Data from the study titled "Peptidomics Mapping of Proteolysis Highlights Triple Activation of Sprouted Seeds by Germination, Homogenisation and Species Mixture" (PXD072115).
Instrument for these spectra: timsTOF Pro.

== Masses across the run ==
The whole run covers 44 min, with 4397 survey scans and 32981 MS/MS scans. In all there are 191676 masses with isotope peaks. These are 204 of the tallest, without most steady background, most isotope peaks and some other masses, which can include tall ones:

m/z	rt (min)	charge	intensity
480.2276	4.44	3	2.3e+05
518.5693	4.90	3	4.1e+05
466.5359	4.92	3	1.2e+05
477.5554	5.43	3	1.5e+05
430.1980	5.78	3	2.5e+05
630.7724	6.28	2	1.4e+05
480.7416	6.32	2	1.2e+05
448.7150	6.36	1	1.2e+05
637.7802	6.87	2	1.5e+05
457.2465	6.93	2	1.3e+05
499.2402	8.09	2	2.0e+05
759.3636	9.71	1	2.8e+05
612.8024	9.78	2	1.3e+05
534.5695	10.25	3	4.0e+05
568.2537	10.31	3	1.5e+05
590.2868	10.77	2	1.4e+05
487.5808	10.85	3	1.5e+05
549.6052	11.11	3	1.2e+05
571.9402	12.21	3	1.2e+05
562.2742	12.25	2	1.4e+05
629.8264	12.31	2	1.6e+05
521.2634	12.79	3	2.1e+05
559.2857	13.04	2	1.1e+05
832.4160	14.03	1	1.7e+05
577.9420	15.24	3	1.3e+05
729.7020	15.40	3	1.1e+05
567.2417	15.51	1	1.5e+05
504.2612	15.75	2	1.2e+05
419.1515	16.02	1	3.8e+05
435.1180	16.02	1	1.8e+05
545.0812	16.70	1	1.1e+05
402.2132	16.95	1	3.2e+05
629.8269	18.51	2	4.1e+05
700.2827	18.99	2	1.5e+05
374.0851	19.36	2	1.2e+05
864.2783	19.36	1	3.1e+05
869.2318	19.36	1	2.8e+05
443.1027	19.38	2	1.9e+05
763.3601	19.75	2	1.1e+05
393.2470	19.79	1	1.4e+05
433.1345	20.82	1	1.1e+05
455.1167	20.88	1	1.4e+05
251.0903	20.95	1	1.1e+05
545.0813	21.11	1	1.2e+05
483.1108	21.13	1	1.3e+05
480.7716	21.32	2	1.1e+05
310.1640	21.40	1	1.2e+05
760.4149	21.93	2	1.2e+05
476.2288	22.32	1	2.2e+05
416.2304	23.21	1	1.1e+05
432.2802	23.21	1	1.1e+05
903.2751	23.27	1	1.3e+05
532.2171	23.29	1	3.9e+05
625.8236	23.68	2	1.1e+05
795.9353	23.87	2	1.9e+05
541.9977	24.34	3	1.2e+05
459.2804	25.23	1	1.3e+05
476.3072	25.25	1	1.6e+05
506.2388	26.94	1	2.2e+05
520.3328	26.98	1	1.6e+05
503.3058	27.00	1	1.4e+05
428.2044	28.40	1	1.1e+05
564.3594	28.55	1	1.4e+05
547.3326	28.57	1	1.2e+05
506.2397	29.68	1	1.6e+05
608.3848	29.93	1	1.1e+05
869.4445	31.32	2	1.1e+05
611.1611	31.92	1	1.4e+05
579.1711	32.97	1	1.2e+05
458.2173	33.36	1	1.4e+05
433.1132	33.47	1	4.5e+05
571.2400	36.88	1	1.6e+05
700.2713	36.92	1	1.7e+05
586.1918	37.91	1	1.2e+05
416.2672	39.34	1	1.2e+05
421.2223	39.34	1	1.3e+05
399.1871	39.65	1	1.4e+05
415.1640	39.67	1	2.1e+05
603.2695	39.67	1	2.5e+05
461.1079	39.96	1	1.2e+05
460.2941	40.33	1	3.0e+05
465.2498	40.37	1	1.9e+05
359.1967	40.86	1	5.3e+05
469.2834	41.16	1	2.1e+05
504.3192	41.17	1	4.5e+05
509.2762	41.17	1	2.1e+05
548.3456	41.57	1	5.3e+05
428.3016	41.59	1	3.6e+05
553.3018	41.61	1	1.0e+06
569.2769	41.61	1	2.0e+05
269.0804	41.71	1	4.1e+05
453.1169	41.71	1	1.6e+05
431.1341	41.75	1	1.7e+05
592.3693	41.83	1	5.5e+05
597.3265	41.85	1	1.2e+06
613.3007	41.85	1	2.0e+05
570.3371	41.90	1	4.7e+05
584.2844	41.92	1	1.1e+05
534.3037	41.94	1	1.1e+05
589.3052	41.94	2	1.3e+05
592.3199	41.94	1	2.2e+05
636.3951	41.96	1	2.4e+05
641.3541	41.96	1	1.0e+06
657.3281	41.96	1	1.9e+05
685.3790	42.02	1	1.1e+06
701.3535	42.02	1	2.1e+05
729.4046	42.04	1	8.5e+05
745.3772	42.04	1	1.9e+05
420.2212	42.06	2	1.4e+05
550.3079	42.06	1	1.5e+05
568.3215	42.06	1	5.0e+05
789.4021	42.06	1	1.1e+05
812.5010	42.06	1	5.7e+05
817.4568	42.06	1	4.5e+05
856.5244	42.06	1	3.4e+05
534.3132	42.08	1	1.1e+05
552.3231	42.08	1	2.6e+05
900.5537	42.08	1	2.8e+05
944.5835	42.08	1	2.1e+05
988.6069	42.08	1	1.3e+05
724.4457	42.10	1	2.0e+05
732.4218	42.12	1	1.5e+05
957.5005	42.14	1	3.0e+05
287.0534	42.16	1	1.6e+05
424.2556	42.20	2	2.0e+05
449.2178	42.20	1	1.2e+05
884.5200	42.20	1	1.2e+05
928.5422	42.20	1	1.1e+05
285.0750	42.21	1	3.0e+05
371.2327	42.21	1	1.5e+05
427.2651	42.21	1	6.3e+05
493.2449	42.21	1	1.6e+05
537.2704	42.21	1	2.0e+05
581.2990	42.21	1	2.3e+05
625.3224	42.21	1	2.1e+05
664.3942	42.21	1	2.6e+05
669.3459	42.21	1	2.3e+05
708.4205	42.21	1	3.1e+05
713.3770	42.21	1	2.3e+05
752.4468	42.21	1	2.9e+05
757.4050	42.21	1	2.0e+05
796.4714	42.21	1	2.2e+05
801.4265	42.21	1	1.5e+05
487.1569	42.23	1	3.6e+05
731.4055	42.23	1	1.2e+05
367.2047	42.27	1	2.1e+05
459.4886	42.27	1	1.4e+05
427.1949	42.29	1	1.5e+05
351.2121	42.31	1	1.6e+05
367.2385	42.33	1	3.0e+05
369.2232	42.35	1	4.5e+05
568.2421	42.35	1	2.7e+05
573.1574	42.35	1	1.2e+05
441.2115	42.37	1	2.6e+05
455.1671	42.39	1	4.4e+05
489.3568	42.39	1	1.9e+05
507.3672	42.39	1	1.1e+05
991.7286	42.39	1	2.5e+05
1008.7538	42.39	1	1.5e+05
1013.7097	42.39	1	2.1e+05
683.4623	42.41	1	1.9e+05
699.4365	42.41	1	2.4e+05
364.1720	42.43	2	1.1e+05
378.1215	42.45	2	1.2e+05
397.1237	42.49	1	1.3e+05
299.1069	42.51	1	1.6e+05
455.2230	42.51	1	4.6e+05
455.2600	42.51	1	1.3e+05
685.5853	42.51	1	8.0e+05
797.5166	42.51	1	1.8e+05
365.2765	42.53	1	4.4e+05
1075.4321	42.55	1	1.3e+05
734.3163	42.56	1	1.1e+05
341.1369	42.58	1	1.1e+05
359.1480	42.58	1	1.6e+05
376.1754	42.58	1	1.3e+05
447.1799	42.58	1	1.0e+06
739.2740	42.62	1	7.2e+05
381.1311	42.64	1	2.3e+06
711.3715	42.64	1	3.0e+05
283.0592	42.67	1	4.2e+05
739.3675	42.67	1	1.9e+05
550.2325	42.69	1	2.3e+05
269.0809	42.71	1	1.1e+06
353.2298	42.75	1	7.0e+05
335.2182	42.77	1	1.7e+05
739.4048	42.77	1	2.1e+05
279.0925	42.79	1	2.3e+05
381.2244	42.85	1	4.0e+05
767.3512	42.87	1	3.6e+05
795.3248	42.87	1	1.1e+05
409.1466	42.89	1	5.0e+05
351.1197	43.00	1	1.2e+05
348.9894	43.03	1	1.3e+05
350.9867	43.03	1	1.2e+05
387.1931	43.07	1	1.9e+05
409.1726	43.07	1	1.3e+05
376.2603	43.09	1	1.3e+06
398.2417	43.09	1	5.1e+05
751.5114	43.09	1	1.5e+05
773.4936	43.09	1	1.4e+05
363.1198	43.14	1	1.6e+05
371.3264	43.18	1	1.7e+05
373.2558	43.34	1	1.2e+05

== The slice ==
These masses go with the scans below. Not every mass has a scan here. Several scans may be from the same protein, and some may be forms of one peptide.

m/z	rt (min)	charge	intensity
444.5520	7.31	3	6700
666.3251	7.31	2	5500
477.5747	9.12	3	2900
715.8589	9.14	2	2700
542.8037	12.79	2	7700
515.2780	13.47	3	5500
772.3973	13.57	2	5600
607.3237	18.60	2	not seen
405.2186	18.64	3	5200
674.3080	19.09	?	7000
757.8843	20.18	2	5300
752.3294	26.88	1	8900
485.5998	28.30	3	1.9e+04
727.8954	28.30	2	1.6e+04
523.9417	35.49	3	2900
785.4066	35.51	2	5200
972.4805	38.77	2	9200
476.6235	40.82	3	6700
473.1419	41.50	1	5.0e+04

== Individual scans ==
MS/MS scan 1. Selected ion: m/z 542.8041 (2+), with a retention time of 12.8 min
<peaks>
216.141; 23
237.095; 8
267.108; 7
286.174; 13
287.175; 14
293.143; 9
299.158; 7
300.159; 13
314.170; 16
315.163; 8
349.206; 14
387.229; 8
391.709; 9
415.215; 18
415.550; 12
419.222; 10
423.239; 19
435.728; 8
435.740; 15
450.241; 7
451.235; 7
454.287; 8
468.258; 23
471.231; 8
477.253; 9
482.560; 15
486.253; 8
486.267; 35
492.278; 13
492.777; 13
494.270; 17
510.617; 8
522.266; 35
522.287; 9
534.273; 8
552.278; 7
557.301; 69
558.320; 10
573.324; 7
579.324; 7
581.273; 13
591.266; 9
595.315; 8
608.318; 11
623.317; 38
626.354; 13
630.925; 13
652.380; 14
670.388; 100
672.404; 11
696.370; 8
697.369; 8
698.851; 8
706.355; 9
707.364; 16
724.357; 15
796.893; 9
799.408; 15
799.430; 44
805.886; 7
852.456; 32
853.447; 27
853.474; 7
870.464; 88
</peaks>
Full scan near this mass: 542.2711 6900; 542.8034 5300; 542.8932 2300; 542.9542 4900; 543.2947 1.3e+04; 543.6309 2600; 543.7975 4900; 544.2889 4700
Rank 1: TIAEIAHTTK, probability 0.99
Ions assigned: 670.388 (y6), 870.464 (y8), 557.301 (y5), 799.430 (y7), 486.267 (y4), 852.456 (y8-H2O), 853.447 (y8-NH3), 468.258 (y4-H2O), 415.215 (b4), 314.170 (int IAE), 435.740 (y8++), 349.206 (y3), 652.380 (y6-H2O), 286.174 (b3), 492.278 (y9++), 492.777 (y9++ isotope), 419.222 (b8++), 391.709 (y7-NH3++)

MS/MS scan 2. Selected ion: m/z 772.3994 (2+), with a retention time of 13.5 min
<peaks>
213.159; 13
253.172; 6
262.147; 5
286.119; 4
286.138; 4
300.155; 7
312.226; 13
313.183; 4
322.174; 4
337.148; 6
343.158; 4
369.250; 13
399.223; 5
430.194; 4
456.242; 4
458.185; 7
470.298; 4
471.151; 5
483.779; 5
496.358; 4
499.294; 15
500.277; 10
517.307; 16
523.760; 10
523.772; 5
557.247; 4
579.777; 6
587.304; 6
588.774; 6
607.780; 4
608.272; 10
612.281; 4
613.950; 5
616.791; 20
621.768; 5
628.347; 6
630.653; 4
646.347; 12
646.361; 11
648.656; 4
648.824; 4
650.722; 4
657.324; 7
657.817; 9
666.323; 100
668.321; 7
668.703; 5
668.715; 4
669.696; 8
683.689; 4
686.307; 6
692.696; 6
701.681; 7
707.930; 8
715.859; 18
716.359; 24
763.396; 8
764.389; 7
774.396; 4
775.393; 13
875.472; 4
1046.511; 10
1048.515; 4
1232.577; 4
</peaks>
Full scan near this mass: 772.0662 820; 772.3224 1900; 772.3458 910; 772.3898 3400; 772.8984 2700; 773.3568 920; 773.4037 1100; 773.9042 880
Rank 1: IVVGEGDVEEKQNK, probability 0.99
Ions assigned: 666.323 (y12++), 716.359 (y13++ isotope), 616.791 (y11++), 715.859 (y13++), 517.307 (y4), 499.294 (y4-H2O), 312.226 (b3), 775.393 (y6), 213.159 (b2), 369.250 (b4), 646.347 (y5), 608.272 (y11-NH3++), 1046.511 (y9), 523.760 (y9++), 500.277 (y4-NH3), 657.817 (y12-NH3++), 763.396 (precursor-H2O++), 657.324 (y12-H2O++), 628.347 (y5-H2O), 343.158 (int VGEG), 286.138 (int VGE), 607.780 (y11-H2O++), 1232.577 (y11)

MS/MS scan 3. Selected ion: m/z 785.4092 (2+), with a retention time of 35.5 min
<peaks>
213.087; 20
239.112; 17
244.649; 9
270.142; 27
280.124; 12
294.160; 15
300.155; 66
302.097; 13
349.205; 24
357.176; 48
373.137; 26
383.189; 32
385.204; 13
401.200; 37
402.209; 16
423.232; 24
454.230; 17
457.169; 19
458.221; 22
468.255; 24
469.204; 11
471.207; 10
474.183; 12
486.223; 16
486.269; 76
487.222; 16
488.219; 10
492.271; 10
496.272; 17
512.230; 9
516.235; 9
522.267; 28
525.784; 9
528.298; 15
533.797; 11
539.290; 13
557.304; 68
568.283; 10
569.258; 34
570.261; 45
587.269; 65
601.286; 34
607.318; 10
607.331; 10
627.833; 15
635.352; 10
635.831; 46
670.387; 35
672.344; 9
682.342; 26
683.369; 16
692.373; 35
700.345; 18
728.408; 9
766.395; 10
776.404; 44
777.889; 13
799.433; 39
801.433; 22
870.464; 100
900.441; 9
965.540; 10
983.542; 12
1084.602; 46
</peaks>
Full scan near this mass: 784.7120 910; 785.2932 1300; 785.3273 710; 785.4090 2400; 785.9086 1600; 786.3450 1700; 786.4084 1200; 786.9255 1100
Compared with scan 1, this peptide measures about 485.21 Da heavier. Shared peaks include that scan's y3, y4, y5, y6, y7, y8 and y9++. Moved by the same mass: scan 1's b4 to 900.441 (b9 here).
Rank 1: DAIGETIAEIAHTTK, probability 0.99
Ions assigned: 870.464 (y8), 486.269 (y4), 557.304 (y5), 300.155 (b3), 587.269 (b6), 357.176 (b4), 1084.602 (y10), 635.831 (y12++), 776.404 (precursor-H2O++), 799.433 (y7), 401.200 (int IGET), 692.373 (y13++), 670.387 (y6), 569.258 (b6-H2O), 682.342 (b7-H2O), 468.255 (y4-H2O), 349.205 (y3), 423.232 (int IAHT), 458.221 (a5), 700.345 (b7), 239.112 (int HT), 486.223 (b5), 683.369 (y13-H2O++), 539.290 (y5-H2O), 983.542 (y9), 533.797 (y10-H2O++), 965.540 (y9-H2O), 607.331 (y11++), 492.271 (y9++), 900.441 (b9)

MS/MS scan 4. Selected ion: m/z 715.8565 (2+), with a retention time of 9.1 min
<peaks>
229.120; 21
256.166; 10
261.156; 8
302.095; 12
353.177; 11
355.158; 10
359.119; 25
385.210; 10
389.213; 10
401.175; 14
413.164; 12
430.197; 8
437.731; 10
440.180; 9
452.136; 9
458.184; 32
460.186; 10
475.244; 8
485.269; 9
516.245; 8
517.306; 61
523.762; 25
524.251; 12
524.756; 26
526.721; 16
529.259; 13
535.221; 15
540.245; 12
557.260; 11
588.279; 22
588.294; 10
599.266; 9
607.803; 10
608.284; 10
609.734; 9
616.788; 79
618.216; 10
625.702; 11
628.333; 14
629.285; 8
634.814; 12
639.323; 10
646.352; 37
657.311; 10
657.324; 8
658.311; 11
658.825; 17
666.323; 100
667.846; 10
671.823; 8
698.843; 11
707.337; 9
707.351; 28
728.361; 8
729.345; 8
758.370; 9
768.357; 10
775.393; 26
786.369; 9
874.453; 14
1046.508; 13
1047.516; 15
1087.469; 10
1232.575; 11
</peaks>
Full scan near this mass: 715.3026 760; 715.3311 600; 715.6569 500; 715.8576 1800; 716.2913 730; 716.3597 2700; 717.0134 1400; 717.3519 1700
Relative to scan 2, this peptide measures about 113.09 Da lighter. Shared peaks include that scan's y4, y5, y6, y9, y9++, y11, y11++ and y12++. Moved by the same mass: that scan's b4 to 256.166 (b3 here).
Rank 1: VVGEGDVEEKQNK, probability 0.99
Ions assigned: 666.323 (y12++), 616.788 (y11++), 517.306 (y4), 646.352 (y5), 707.351 (precursor-NH3++), 775.393 (y6), 359.119 (int GEGD), 523.762 (y9++), 588.279 (y10++), 229.120 (int VE), 1047.516 (y9 isotope), 628.333 (y5-H2O), 874.453 (y7), 529.259 (a6), 1046.508 (y9), 1232.575 (y11), 557.260 (b6), 256.166 (b3), 385.210 (b4), 389.213 (y3), 437.731 (y7++), 608.284 (y11-NH3++), 758.370 (y6-NH3), 657.324 (y12-H2O++), 261.156 (y2)

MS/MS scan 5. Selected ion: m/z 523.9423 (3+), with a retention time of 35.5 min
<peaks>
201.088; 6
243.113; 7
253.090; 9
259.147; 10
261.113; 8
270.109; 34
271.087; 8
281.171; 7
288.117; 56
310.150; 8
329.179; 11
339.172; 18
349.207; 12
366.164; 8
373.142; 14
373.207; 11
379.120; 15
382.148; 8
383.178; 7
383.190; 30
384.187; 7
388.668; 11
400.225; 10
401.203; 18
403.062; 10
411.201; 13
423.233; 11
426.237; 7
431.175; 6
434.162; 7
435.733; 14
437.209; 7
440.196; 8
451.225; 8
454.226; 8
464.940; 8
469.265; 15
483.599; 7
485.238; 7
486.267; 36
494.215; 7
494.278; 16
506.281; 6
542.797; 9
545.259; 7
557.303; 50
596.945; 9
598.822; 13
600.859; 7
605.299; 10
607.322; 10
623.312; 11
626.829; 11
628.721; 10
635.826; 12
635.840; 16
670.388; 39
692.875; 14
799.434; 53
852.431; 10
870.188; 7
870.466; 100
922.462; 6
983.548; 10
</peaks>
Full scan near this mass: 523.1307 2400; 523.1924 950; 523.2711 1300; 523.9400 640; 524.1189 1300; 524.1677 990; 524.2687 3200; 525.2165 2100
The same neutral mass as scan 3, in a different charge state and at about the same time. The peaks in common include scan 3's y4, y5, y6, y7, y8, y9, y11++ and y12++.
Rank 1: DAIGETIAEIAHTTK, probability 0.99
Ions assigned: 870.466 (y8), 288.117 (int GET), 799.434 (y7), 557.303 (y5), 670.388 (y6), 486.267 (y4), 270.109 (int GET-H2O), 401.203 (int IGET), 635.840 (y12++), 435.733 (y8++), 411.201 (int AHTT), 349.207 (y3), 423.233 (int IAHT), 626.829 (y12-H2O++), 607.322 (y11++), 983.548 (y9), 542.797 (y10++), 310.150 (int AHT), 201.088 (int AE)

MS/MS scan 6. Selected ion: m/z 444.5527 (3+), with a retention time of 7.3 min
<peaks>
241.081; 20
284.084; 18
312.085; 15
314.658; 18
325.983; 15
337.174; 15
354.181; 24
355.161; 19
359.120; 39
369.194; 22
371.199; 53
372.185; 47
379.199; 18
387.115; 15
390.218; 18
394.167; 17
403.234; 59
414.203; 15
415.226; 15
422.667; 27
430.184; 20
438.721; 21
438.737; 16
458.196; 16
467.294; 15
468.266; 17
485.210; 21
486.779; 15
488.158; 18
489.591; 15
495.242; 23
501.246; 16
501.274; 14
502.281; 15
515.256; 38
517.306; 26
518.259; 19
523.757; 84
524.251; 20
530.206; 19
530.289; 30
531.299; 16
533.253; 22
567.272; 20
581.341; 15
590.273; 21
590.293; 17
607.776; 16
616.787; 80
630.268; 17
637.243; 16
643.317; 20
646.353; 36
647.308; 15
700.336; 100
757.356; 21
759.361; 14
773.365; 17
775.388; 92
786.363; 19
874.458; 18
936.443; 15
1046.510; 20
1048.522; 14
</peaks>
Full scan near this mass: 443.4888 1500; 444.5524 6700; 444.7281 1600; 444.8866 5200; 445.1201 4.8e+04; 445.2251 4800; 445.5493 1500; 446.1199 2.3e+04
Relative to scan 4, this peptide measures about 99.06 Da lighter. Shared peaks include scan 4's y4, y5, y6, y7, y9, y9++ and y11++. Moved by the same mass: scan 4's b6 to 458.196 (b5 here).
Rank 1: VGEGDVEEKQNK, probability 0.99
Ions assigned: 775.388 (y6), 523.757 (y9++), 616.787 (y11++), 371.199 (y3-H2O), 372.185 (y3-NH3), 359.120 (int GEGD), 646.353 (y5), 517.306 (y4), 495.242 (y8++), 1046.510 (y9), 379.199 (y6-H2O++), 874.458 (y7), 607.776 (y11-H2O++), 458.196 (b5)

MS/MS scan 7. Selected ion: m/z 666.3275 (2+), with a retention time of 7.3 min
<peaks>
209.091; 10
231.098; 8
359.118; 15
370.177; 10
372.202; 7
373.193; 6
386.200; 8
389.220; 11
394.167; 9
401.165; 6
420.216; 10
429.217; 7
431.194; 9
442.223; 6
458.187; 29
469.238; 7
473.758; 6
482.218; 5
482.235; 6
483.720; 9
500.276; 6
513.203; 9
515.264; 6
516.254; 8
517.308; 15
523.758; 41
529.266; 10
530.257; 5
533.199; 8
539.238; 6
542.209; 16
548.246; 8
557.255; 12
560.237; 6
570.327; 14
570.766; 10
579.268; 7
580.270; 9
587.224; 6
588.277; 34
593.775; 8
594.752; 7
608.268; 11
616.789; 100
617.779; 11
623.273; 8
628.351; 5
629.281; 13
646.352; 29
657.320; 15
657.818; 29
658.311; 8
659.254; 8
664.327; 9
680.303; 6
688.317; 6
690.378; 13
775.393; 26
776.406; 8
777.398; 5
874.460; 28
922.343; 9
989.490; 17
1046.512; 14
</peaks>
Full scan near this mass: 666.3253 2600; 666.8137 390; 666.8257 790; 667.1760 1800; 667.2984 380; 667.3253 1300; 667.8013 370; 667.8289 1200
Same neutral mass as scan 6, in a different charge state and at about the same time. The peaks in common include scan 6's b5, y4, y5, y6, y7, y9, y9++ and y11++.
Rank 1: VGEGDVEEKQNK, probability 0.99
Ions assigned: 616.789 (y11++), 523.758 (y9++), 588.277 (y10++), 458.187 (b5), 646.352 (y5), 874.460 (y7), 775.393 (y6), 989.490 (y8), 657.320 (precursor-H2O++), 517.308 (y4), 359.118 (int GEGD), 1046.512 (y9), 557.255 (b6), 386.200 (int EKQ), 429.217 (y7-NH3++), 401.165 (int EGDV)

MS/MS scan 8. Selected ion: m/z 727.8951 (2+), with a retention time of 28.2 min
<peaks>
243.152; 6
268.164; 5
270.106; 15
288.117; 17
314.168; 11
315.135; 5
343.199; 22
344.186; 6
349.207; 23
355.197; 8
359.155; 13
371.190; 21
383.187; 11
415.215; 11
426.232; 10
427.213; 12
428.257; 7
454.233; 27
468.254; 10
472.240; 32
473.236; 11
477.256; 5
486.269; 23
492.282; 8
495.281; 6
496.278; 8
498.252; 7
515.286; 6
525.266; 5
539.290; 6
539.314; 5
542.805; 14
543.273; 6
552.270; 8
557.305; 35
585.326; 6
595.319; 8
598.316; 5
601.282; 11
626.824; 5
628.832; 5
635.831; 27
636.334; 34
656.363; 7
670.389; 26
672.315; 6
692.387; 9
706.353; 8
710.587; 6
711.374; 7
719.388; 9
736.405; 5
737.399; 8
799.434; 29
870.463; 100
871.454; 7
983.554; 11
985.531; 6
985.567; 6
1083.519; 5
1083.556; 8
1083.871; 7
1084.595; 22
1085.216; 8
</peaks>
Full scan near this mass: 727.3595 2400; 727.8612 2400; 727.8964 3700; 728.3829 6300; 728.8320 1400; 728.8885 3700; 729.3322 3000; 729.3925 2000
Compared with scan 3, this peptide measures about 115.03 Da lighter. Shared peaks include that scan's y6, y7, y8, y9, y9++, y10, y12++ and y13++. Shifted by that mass: that scan's b5 to 371.190 (b4 here), b6 to 472.240 (b5 here), b7 to 585.326 (b6 here).
Rank 1: AIGETIAEIAHTTK, probability 0.99
Ions assigned: 870.463 (y8), 557.305 (y5), 636.334 (y12++ isotope), 472.240 (b5), 799.434 (y7), 635.831 (y12++), 454.233 (b5-H2O), 670.389 (y6), 486.269 (y4), 349.207 (y3), 1084.595 (y10), 343.199 (a4), 371.190 (b4), 288.117 (int GET), 270.106 (int GET-H2O), 542.805 (y10++), 983.554 (y9), 468.254 (y4-H2O), 692.387 (y13++), 719.388 (precursor-NH3++), 595.319 (b12-H2O++), 492.282 (y9++), 656.363 (b7), 585.326 (b6), 539.290 (y5-H2O), 626.824 (y12-H2O++), 598.316 (y11-H2O++)

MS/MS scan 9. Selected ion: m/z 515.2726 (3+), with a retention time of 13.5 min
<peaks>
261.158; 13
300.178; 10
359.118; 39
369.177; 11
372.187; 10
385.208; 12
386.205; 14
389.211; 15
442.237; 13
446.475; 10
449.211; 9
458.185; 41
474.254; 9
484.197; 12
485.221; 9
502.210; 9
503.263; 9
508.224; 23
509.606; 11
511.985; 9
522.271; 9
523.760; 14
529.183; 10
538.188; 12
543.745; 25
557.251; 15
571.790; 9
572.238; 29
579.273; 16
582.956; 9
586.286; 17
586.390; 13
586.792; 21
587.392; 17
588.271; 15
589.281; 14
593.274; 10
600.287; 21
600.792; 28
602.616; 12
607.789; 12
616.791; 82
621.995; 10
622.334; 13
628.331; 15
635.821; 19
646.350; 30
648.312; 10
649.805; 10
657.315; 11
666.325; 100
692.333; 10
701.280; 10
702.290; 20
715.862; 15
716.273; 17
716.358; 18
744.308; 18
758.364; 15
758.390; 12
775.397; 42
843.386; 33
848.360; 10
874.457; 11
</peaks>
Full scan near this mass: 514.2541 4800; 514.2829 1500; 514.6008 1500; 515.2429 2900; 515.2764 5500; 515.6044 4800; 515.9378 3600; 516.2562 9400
Same neutral mass as scan 2, in a different charge state and at about the same time. Shared peaks include scan 2's y5, y6, y9++, y11++, y12++ and y13++.
Rank 1: IVVGEGDVEEKQNK, probability 0.99
Ions assigned: 666.325 (y12++), 616.791 (y11++), 775.397 (y6), 359.118 (int GEGD), 646.350 (y5), 716.358 (y13++ isotope), 579.273 (y10-H2O++), 628.331 (y5-H2O), 588.271 (y10++), 758.364 (y6-NH3), 389.211 (y3), 715.862 (y13++), 523.760 (y9++), 386.205 (int EKQ), 261.158 (y2), 385.208 (int VVGE), 607.789 (y11-H2O++), 657.315 (y12-H2O++), 874.457 (y7), 372.187 (y3-NH3)

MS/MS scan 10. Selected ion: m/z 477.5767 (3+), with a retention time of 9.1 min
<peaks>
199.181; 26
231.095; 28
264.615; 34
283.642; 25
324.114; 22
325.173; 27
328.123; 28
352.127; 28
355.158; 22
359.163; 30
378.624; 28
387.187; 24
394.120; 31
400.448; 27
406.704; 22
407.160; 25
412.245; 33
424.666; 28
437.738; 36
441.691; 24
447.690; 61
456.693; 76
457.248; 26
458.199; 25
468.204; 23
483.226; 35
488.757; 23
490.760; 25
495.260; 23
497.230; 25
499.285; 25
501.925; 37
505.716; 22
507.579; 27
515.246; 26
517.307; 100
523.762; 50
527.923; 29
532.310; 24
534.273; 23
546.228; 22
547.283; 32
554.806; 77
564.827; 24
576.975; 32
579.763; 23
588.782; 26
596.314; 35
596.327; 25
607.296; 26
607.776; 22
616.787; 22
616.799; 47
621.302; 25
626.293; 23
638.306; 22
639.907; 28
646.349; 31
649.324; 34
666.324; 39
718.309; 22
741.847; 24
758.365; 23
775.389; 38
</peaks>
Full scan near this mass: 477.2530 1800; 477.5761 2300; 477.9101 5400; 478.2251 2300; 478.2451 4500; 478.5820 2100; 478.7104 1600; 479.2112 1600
Same neutral mass as scan 4, at another charge and at about the same time. The peaks in common include that scan's y4, y5, y6, y7++, y9++, y11++ and y12++.
Rank 1: VVGEGDVEEKQNK, probability 0.99
Ions assigned: 517.307 (y4), 523.762 (y9++), 666.324 (y12++), 775.389 (y6), 437.738 (y7++), 646.349 (y5), 515.246 (y9-NH3++), 387.187 (int EEK), 758.365 (y6-NH3), 579.763 (y10-NH3++), 607.776 (y11-H2O++), 638.306 (b7-H2O), 616.787 (y11++)

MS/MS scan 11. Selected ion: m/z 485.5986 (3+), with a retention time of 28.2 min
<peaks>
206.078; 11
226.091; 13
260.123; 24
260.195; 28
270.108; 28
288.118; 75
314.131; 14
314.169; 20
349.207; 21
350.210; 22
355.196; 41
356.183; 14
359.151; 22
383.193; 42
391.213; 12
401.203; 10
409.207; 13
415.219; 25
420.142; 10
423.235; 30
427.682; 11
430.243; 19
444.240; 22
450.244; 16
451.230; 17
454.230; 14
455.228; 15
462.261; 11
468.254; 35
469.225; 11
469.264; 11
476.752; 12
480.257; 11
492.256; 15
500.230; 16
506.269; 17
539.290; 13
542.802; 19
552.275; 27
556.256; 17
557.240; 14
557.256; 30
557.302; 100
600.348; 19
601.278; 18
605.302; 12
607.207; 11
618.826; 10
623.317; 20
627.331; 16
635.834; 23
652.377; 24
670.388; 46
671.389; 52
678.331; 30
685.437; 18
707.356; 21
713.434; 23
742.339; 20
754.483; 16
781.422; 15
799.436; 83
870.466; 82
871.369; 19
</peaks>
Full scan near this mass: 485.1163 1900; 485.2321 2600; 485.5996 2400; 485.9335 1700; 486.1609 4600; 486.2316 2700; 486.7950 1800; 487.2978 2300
Same neutral mass as scan 8, at another charge and at about the same time. The peaks in common include scan 8's y3, y5, y6, y7, y8, y10++ and y12++.
Rank 1: AIGETIAEIAHTTK, probability 0.99
Ions assigned: 557.302 (y5), 799.436 (y7), 870.466 (y8), 288.118 (int GET), 670.388 (y6), 468.254 (y4-H2O), 423.235 (int IAHT), 270.108 (int GET-H2O), 415.219 (int ETIA), 652.377 (y6-H2O), 635.834 (y12++), 349.207 (y3), 314.169 (int IAE), 542.802 (y10++), 451.230 (int EIAH), 781.422 (y7-H2O), 454.230 (b5-H2O), 539.290 (y5-H2O), 391.213 (y7-H2O++), 401.203 (int IGET)

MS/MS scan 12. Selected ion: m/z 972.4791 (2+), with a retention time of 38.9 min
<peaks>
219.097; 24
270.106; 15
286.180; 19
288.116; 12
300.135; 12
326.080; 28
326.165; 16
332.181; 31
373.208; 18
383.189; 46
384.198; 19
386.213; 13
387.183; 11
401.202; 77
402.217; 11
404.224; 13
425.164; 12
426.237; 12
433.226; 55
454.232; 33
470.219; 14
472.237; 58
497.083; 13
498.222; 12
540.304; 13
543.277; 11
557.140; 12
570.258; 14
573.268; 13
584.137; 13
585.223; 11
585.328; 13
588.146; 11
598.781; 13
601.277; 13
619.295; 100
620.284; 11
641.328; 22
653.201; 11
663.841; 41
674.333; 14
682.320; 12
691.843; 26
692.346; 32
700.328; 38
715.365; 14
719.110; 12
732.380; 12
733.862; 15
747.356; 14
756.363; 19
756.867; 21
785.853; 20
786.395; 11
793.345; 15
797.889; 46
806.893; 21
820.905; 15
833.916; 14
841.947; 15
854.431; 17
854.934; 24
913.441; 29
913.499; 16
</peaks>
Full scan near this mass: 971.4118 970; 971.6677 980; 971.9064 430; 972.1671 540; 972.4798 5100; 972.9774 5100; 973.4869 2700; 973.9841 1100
Rank 1: GVTQEGQGGVLDAIGETIAE, probability 0.90
Ions assigned: 619.295 (y6), 401.202 (int IGET), 433.226 (y4), 700.328 (b7), 332.181 (y3), 913.441 (b10), 219.097 (y2), 601.277 (y6-H2O), 682.320 (b7-H2O), 498.222 (b5-NH3), 732.380 (y7)

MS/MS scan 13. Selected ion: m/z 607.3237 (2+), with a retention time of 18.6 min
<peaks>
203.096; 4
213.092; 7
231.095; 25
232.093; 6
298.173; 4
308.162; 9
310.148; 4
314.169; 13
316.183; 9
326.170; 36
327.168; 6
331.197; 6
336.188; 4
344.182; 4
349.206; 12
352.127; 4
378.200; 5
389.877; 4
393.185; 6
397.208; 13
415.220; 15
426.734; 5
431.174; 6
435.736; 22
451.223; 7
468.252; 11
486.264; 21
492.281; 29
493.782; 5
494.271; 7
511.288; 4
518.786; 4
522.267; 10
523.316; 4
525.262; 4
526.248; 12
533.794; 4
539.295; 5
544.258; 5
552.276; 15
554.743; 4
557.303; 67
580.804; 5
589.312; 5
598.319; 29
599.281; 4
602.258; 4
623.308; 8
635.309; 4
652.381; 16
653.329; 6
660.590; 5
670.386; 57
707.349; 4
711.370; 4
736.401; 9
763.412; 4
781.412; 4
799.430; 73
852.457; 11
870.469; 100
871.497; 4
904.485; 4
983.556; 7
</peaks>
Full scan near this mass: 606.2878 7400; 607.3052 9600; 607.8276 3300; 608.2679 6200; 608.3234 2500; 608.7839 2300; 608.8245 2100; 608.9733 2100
Relative to scan 1, the neutral mass is about 129.04 Da heavier. The peaks in common include that scan's y3, y4, y5, y6, y7, y8, y8++ and y9++. Moved by the same mass: scan 1's b3 to 415.220 (b4 here), b4 to 544.258 (b5 here).
Rank 1: ETIAEIAHTTK, probability 0.99
Ions assigned: 870.469 (y8), 799.430 (y7), 557.303 (y5), 670.386 (y6), 326.170 (b3-H2O), 492.281 (y9++), 598.319 (precursor-H2O++), 231.095 (b2), 435.736 (y8++), 486.264 (y4), 652.381 (y6-H2O), 415.220 (b4), 397.208 (b4-H2O), 314.169 (int IAE), 349.206 (y3), 526.248 (b5-H2O), 852.457 (y8-H2O), 468.252 (y4-H2O), 316.183 (a3), 983.556 (y9), 331.197 (y3-H2O), 544.258 (b5), 426.734 (y8-H2O++), 539.295 (y5-H2O), 310.148 (int AHT), 533.794 (y10-H2O++), 781.412 (y7-H2O), 525.262 (b10-H2O++), 344.182 (b3)

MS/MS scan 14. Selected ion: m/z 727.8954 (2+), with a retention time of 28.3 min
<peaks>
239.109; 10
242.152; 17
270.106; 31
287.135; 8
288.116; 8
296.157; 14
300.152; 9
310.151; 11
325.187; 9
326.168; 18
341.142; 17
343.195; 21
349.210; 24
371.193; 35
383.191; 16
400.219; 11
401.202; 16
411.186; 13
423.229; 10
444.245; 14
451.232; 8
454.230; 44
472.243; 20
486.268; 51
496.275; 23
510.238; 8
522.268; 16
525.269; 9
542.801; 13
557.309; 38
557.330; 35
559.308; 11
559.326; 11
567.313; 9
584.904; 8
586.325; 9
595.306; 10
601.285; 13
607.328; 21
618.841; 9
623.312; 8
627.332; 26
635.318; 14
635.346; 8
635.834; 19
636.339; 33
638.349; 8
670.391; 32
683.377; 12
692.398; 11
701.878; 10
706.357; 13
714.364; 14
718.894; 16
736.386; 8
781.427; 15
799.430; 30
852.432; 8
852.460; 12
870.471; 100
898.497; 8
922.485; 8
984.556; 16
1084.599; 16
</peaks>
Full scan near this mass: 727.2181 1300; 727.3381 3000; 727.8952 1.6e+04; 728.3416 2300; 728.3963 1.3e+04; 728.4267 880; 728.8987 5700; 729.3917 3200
The same precursor as scan 8 and at about the same time. Shared peaks include scan 8's y4, y5, y6, y7, y8, y10, y10++ and y12++.
Rank 1: AIGETIAEIAHTTK, probability 0.99
Ions assigned: 870.471 (y8), 486.268 (y4), 454.230 (b5-H2O), 557.309 (y5), 371.193 (b4), 670.391 (y6), 799.430 (y7), 627.332 (y12-NH3++), 349.210 (y3), 607.328 (y11++), 472.243 (b5), 635.834 (y12++), 242.152 (b3), 718.894 (precursor-H2O++), 401.202 (int IGET), 1084.599 (y10), 781.427 (y7-H2O), 444.245 (a5), 542.801 (y10++), 683.377 (y13-H2O++), 852.460 (y8-H2O), 310.151 (int AHT), 400.219 (y7++), 595.306 (b12-H2O++), 567.313 (b6-H2O), 451.232 (int EIAH), 898.497 (b9), 638.349 (b7-H2O)

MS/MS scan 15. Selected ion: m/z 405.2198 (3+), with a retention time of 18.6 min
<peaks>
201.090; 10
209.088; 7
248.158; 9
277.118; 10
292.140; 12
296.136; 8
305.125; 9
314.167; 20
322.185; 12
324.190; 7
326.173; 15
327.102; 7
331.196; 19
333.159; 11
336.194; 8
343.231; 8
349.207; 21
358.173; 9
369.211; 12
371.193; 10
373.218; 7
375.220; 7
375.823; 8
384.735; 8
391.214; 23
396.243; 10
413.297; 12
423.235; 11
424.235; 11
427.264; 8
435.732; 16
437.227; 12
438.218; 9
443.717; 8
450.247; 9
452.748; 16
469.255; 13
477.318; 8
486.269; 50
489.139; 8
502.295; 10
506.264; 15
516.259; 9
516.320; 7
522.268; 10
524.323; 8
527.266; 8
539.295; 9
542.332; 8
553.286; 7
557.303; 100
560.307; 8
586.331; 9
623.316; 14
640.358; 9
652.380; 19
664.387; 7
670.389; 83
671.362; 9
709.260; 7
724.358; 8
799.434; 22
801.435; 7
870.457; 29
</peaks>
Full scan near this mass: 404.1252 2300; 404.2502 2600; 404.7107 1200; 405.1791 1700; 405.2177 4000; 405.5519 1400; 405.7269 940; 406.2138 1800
The same neutral mass as scan 13, at another charge and at about the same time. Recurring here: scan 13's y3, y4, y5, y6, y7, y8 and y8++.
Rank 1: ETIAEIAHTTK, probability 0.99
Ions assigned: 557.303 (y5), 670.389 (y6), 486.269 (y4), 870.457 (y8), 391.214 (y7-H2O++), 799.434 (y7), 349.207 (y3), 314.167 (int IAE), 331.196 (y3-H2O), 652.380 (y6-H2O), 435.732 (y8++), 326.173 (b3-H2O), 322.185 (int IAH), 423.235 (int IAHT), 248.158 (y2), 539.295 (y5-H2O)

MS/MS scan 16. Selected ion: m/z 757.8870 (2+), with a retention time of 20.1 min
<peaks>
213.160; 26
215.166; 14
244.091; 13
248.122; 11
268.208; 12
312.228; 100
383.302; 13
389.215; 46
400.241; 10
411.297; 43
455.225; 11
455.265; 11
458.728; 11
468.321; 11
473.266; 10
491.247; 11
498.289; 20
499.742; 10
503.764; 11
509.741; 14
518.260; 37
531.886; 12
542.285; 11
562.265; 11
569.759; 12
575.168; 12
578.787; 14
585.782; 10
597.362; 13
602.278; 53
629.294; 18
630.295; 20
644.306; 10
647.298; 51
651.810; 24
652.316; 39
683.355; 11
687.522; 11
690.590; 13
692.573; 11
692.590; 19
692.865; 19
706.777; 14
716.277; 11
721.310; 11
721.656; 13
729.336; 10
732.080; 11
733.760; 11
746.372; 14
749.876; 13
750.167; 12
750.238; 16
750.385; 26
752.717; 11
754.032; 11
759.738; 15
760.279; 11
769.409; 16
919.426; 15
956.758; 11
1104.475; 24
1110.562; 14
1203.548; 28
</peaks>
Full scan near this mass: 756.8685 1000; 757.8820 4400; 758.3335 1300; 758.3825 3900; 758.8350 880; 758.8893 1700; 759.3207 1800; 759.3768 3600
Rank 1: VIVVGEGDVEEKQN, probability 0.99
Ions assigned: 312.228 (b3), 602.278 (y11++), 647.298 (y5), 389.215 (y3), 411.297 (b4), 518.260 (y4), 1203.548 (y11), 213.160 (b2), 651.810 (y12++), 1104.475 (y10), 629.294 (y5-H2O), 769.409 (b8), 746.372 (y6), 383.302 (a4), 244.091 (y2-NH3), 597.362 (b6), 468.321 (b5), 683.355 (b13-NH3++), 729.336 (y6-NH3)

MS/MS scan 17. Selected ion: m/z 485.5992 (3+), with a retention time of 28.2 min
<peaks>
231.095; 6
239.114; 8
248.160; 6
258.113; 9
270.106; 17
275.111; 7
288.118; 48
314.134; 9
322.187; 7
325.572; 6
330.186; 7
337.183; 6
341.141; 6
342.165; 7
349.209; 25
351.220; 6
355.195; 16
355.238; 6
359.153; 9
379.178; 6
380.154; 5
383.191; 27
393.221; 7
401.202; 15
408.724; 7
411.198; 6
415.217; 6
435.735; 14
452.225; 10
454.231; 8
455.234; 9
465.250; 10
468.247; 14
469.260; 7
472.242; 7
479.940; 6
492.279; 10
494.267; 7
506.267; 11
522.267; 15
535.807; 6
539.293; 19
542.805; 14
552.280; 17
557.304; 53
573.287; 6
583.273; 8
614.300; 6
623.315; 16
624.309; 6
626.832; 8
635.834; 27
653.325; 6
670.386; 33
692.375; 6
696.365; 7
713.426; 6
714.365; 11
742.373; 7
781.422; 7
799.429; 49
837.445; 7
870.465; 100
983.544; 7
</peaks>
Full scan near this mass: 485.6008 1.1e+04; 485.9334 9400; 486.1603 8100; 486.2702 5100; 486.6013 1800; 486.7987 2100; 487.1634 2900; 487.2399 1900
The same neutral mass as scan 8, at another charge and at about the same time. The peaks in common include that scan's y6, y7, y8, y9, y9++, y10++, y12++ and y13++.
Rank 1: AIGETIAEIAHTTK, probability 0.99
Ions assigned: 870.465 (y8), 557.304 (y5), 799.429 (y7), 288.118 (int GET), 670.386 (y6), 635.834 (y12++), 349.209 (y3), 539.293 (y5-H2O), 270.106 (int GET-H2O), 401.202 (int IGET), 542.805 (y10++), 435.735 (y8++), 492.279 (y9++), 626.832 (y12-H2O++), 454.231 (b5-H2O), 239.114 (int HT), 983.544 (y9), 322.187 (int IAH), 781.422 (y7-H2O), 472.242 (b5), 415.217 (int ETIA), 231.095 (int ET), 248.160 (y2), 692.375 (y13++), 411.198 (int AHTT)

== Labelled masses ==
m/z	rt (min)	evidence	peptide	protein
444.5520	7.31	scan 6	VGEGDVEEKQNK	Seed biotin-containing protein SBP65 (A0A1S2XET4)
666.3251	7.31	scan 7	VGEGDVEEKQNK	Seed biotin-containing protein SBP65 (A0A1S2XET4)
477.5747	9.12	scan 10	VVGEGDVEEKQNK	Seed biotin-containing protein SBP65 (A0A1S2XET4)
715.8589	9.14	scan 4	VVGEGDVEEKQNK	Seed biotin-containing protein SBP65 (A0A1S2XET4)
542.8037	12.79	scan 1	TIAEIAHTTK	Seed biotin-containing protein SBP65 (A0A1S2XET4)
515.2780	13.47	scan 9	IVVGEGDVEEKQNK	Seed biotin-containing protein SBP65 (A0A1S2XET4)
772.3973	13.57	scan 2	IVVGEGDVEEKQNK	Seed biotin-containing protein SBP65 (A0A1S2XET4)
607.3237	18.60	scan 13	ETIAEIAHTTK	Seed biotin-containing protein SBP65 (A0A1S2XET4)
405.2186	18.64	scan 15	ETIAEIAHTTK	Seed biotin-containing protein SBP65 (A0A1S2XET4)
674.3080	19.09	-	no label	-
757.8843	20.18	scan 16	VIVVGEGDVEEKQN	Seed biotin-containing protein SBP65 (A0A1S2XET4)
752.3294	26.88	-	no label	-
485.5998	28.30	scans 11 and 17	AIGETIAEIAHTTK	Seed biotin-containing protein SBP65 (A0A1S2XET4)
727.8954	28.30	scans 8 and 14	AIGETIAEIAHTTK	Seed biotin-containing protein SBP65 (A0A1S2XET4)
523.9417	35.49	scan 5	DAIGETIAEIAHTTK	Seed biotin-containing protein SBP65 (A0A1S2XET4)
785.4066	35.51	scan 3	DAIGETIAEIAHTTK	Seed biotin-containing protein SBP65 (A0A1S2XET4)
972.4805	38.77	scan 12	GVTQEGQGGVLDAIGETIAE	Seed biotin-containing protein SBP65 (A0A1S2XET4)
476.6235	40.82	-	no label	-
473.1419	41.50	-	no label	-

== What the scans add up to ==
- Scans 1, 2, 3, 4, 5, 6, 7, 8, 9, 10, 11, 12, 13, 14, 15, 16 and 17: 9 peptides of Seed biotin-containing protein SBP65 (LOC101504303, A0A1S2XET4). These scans cover residues 599-639 of its 667 residues.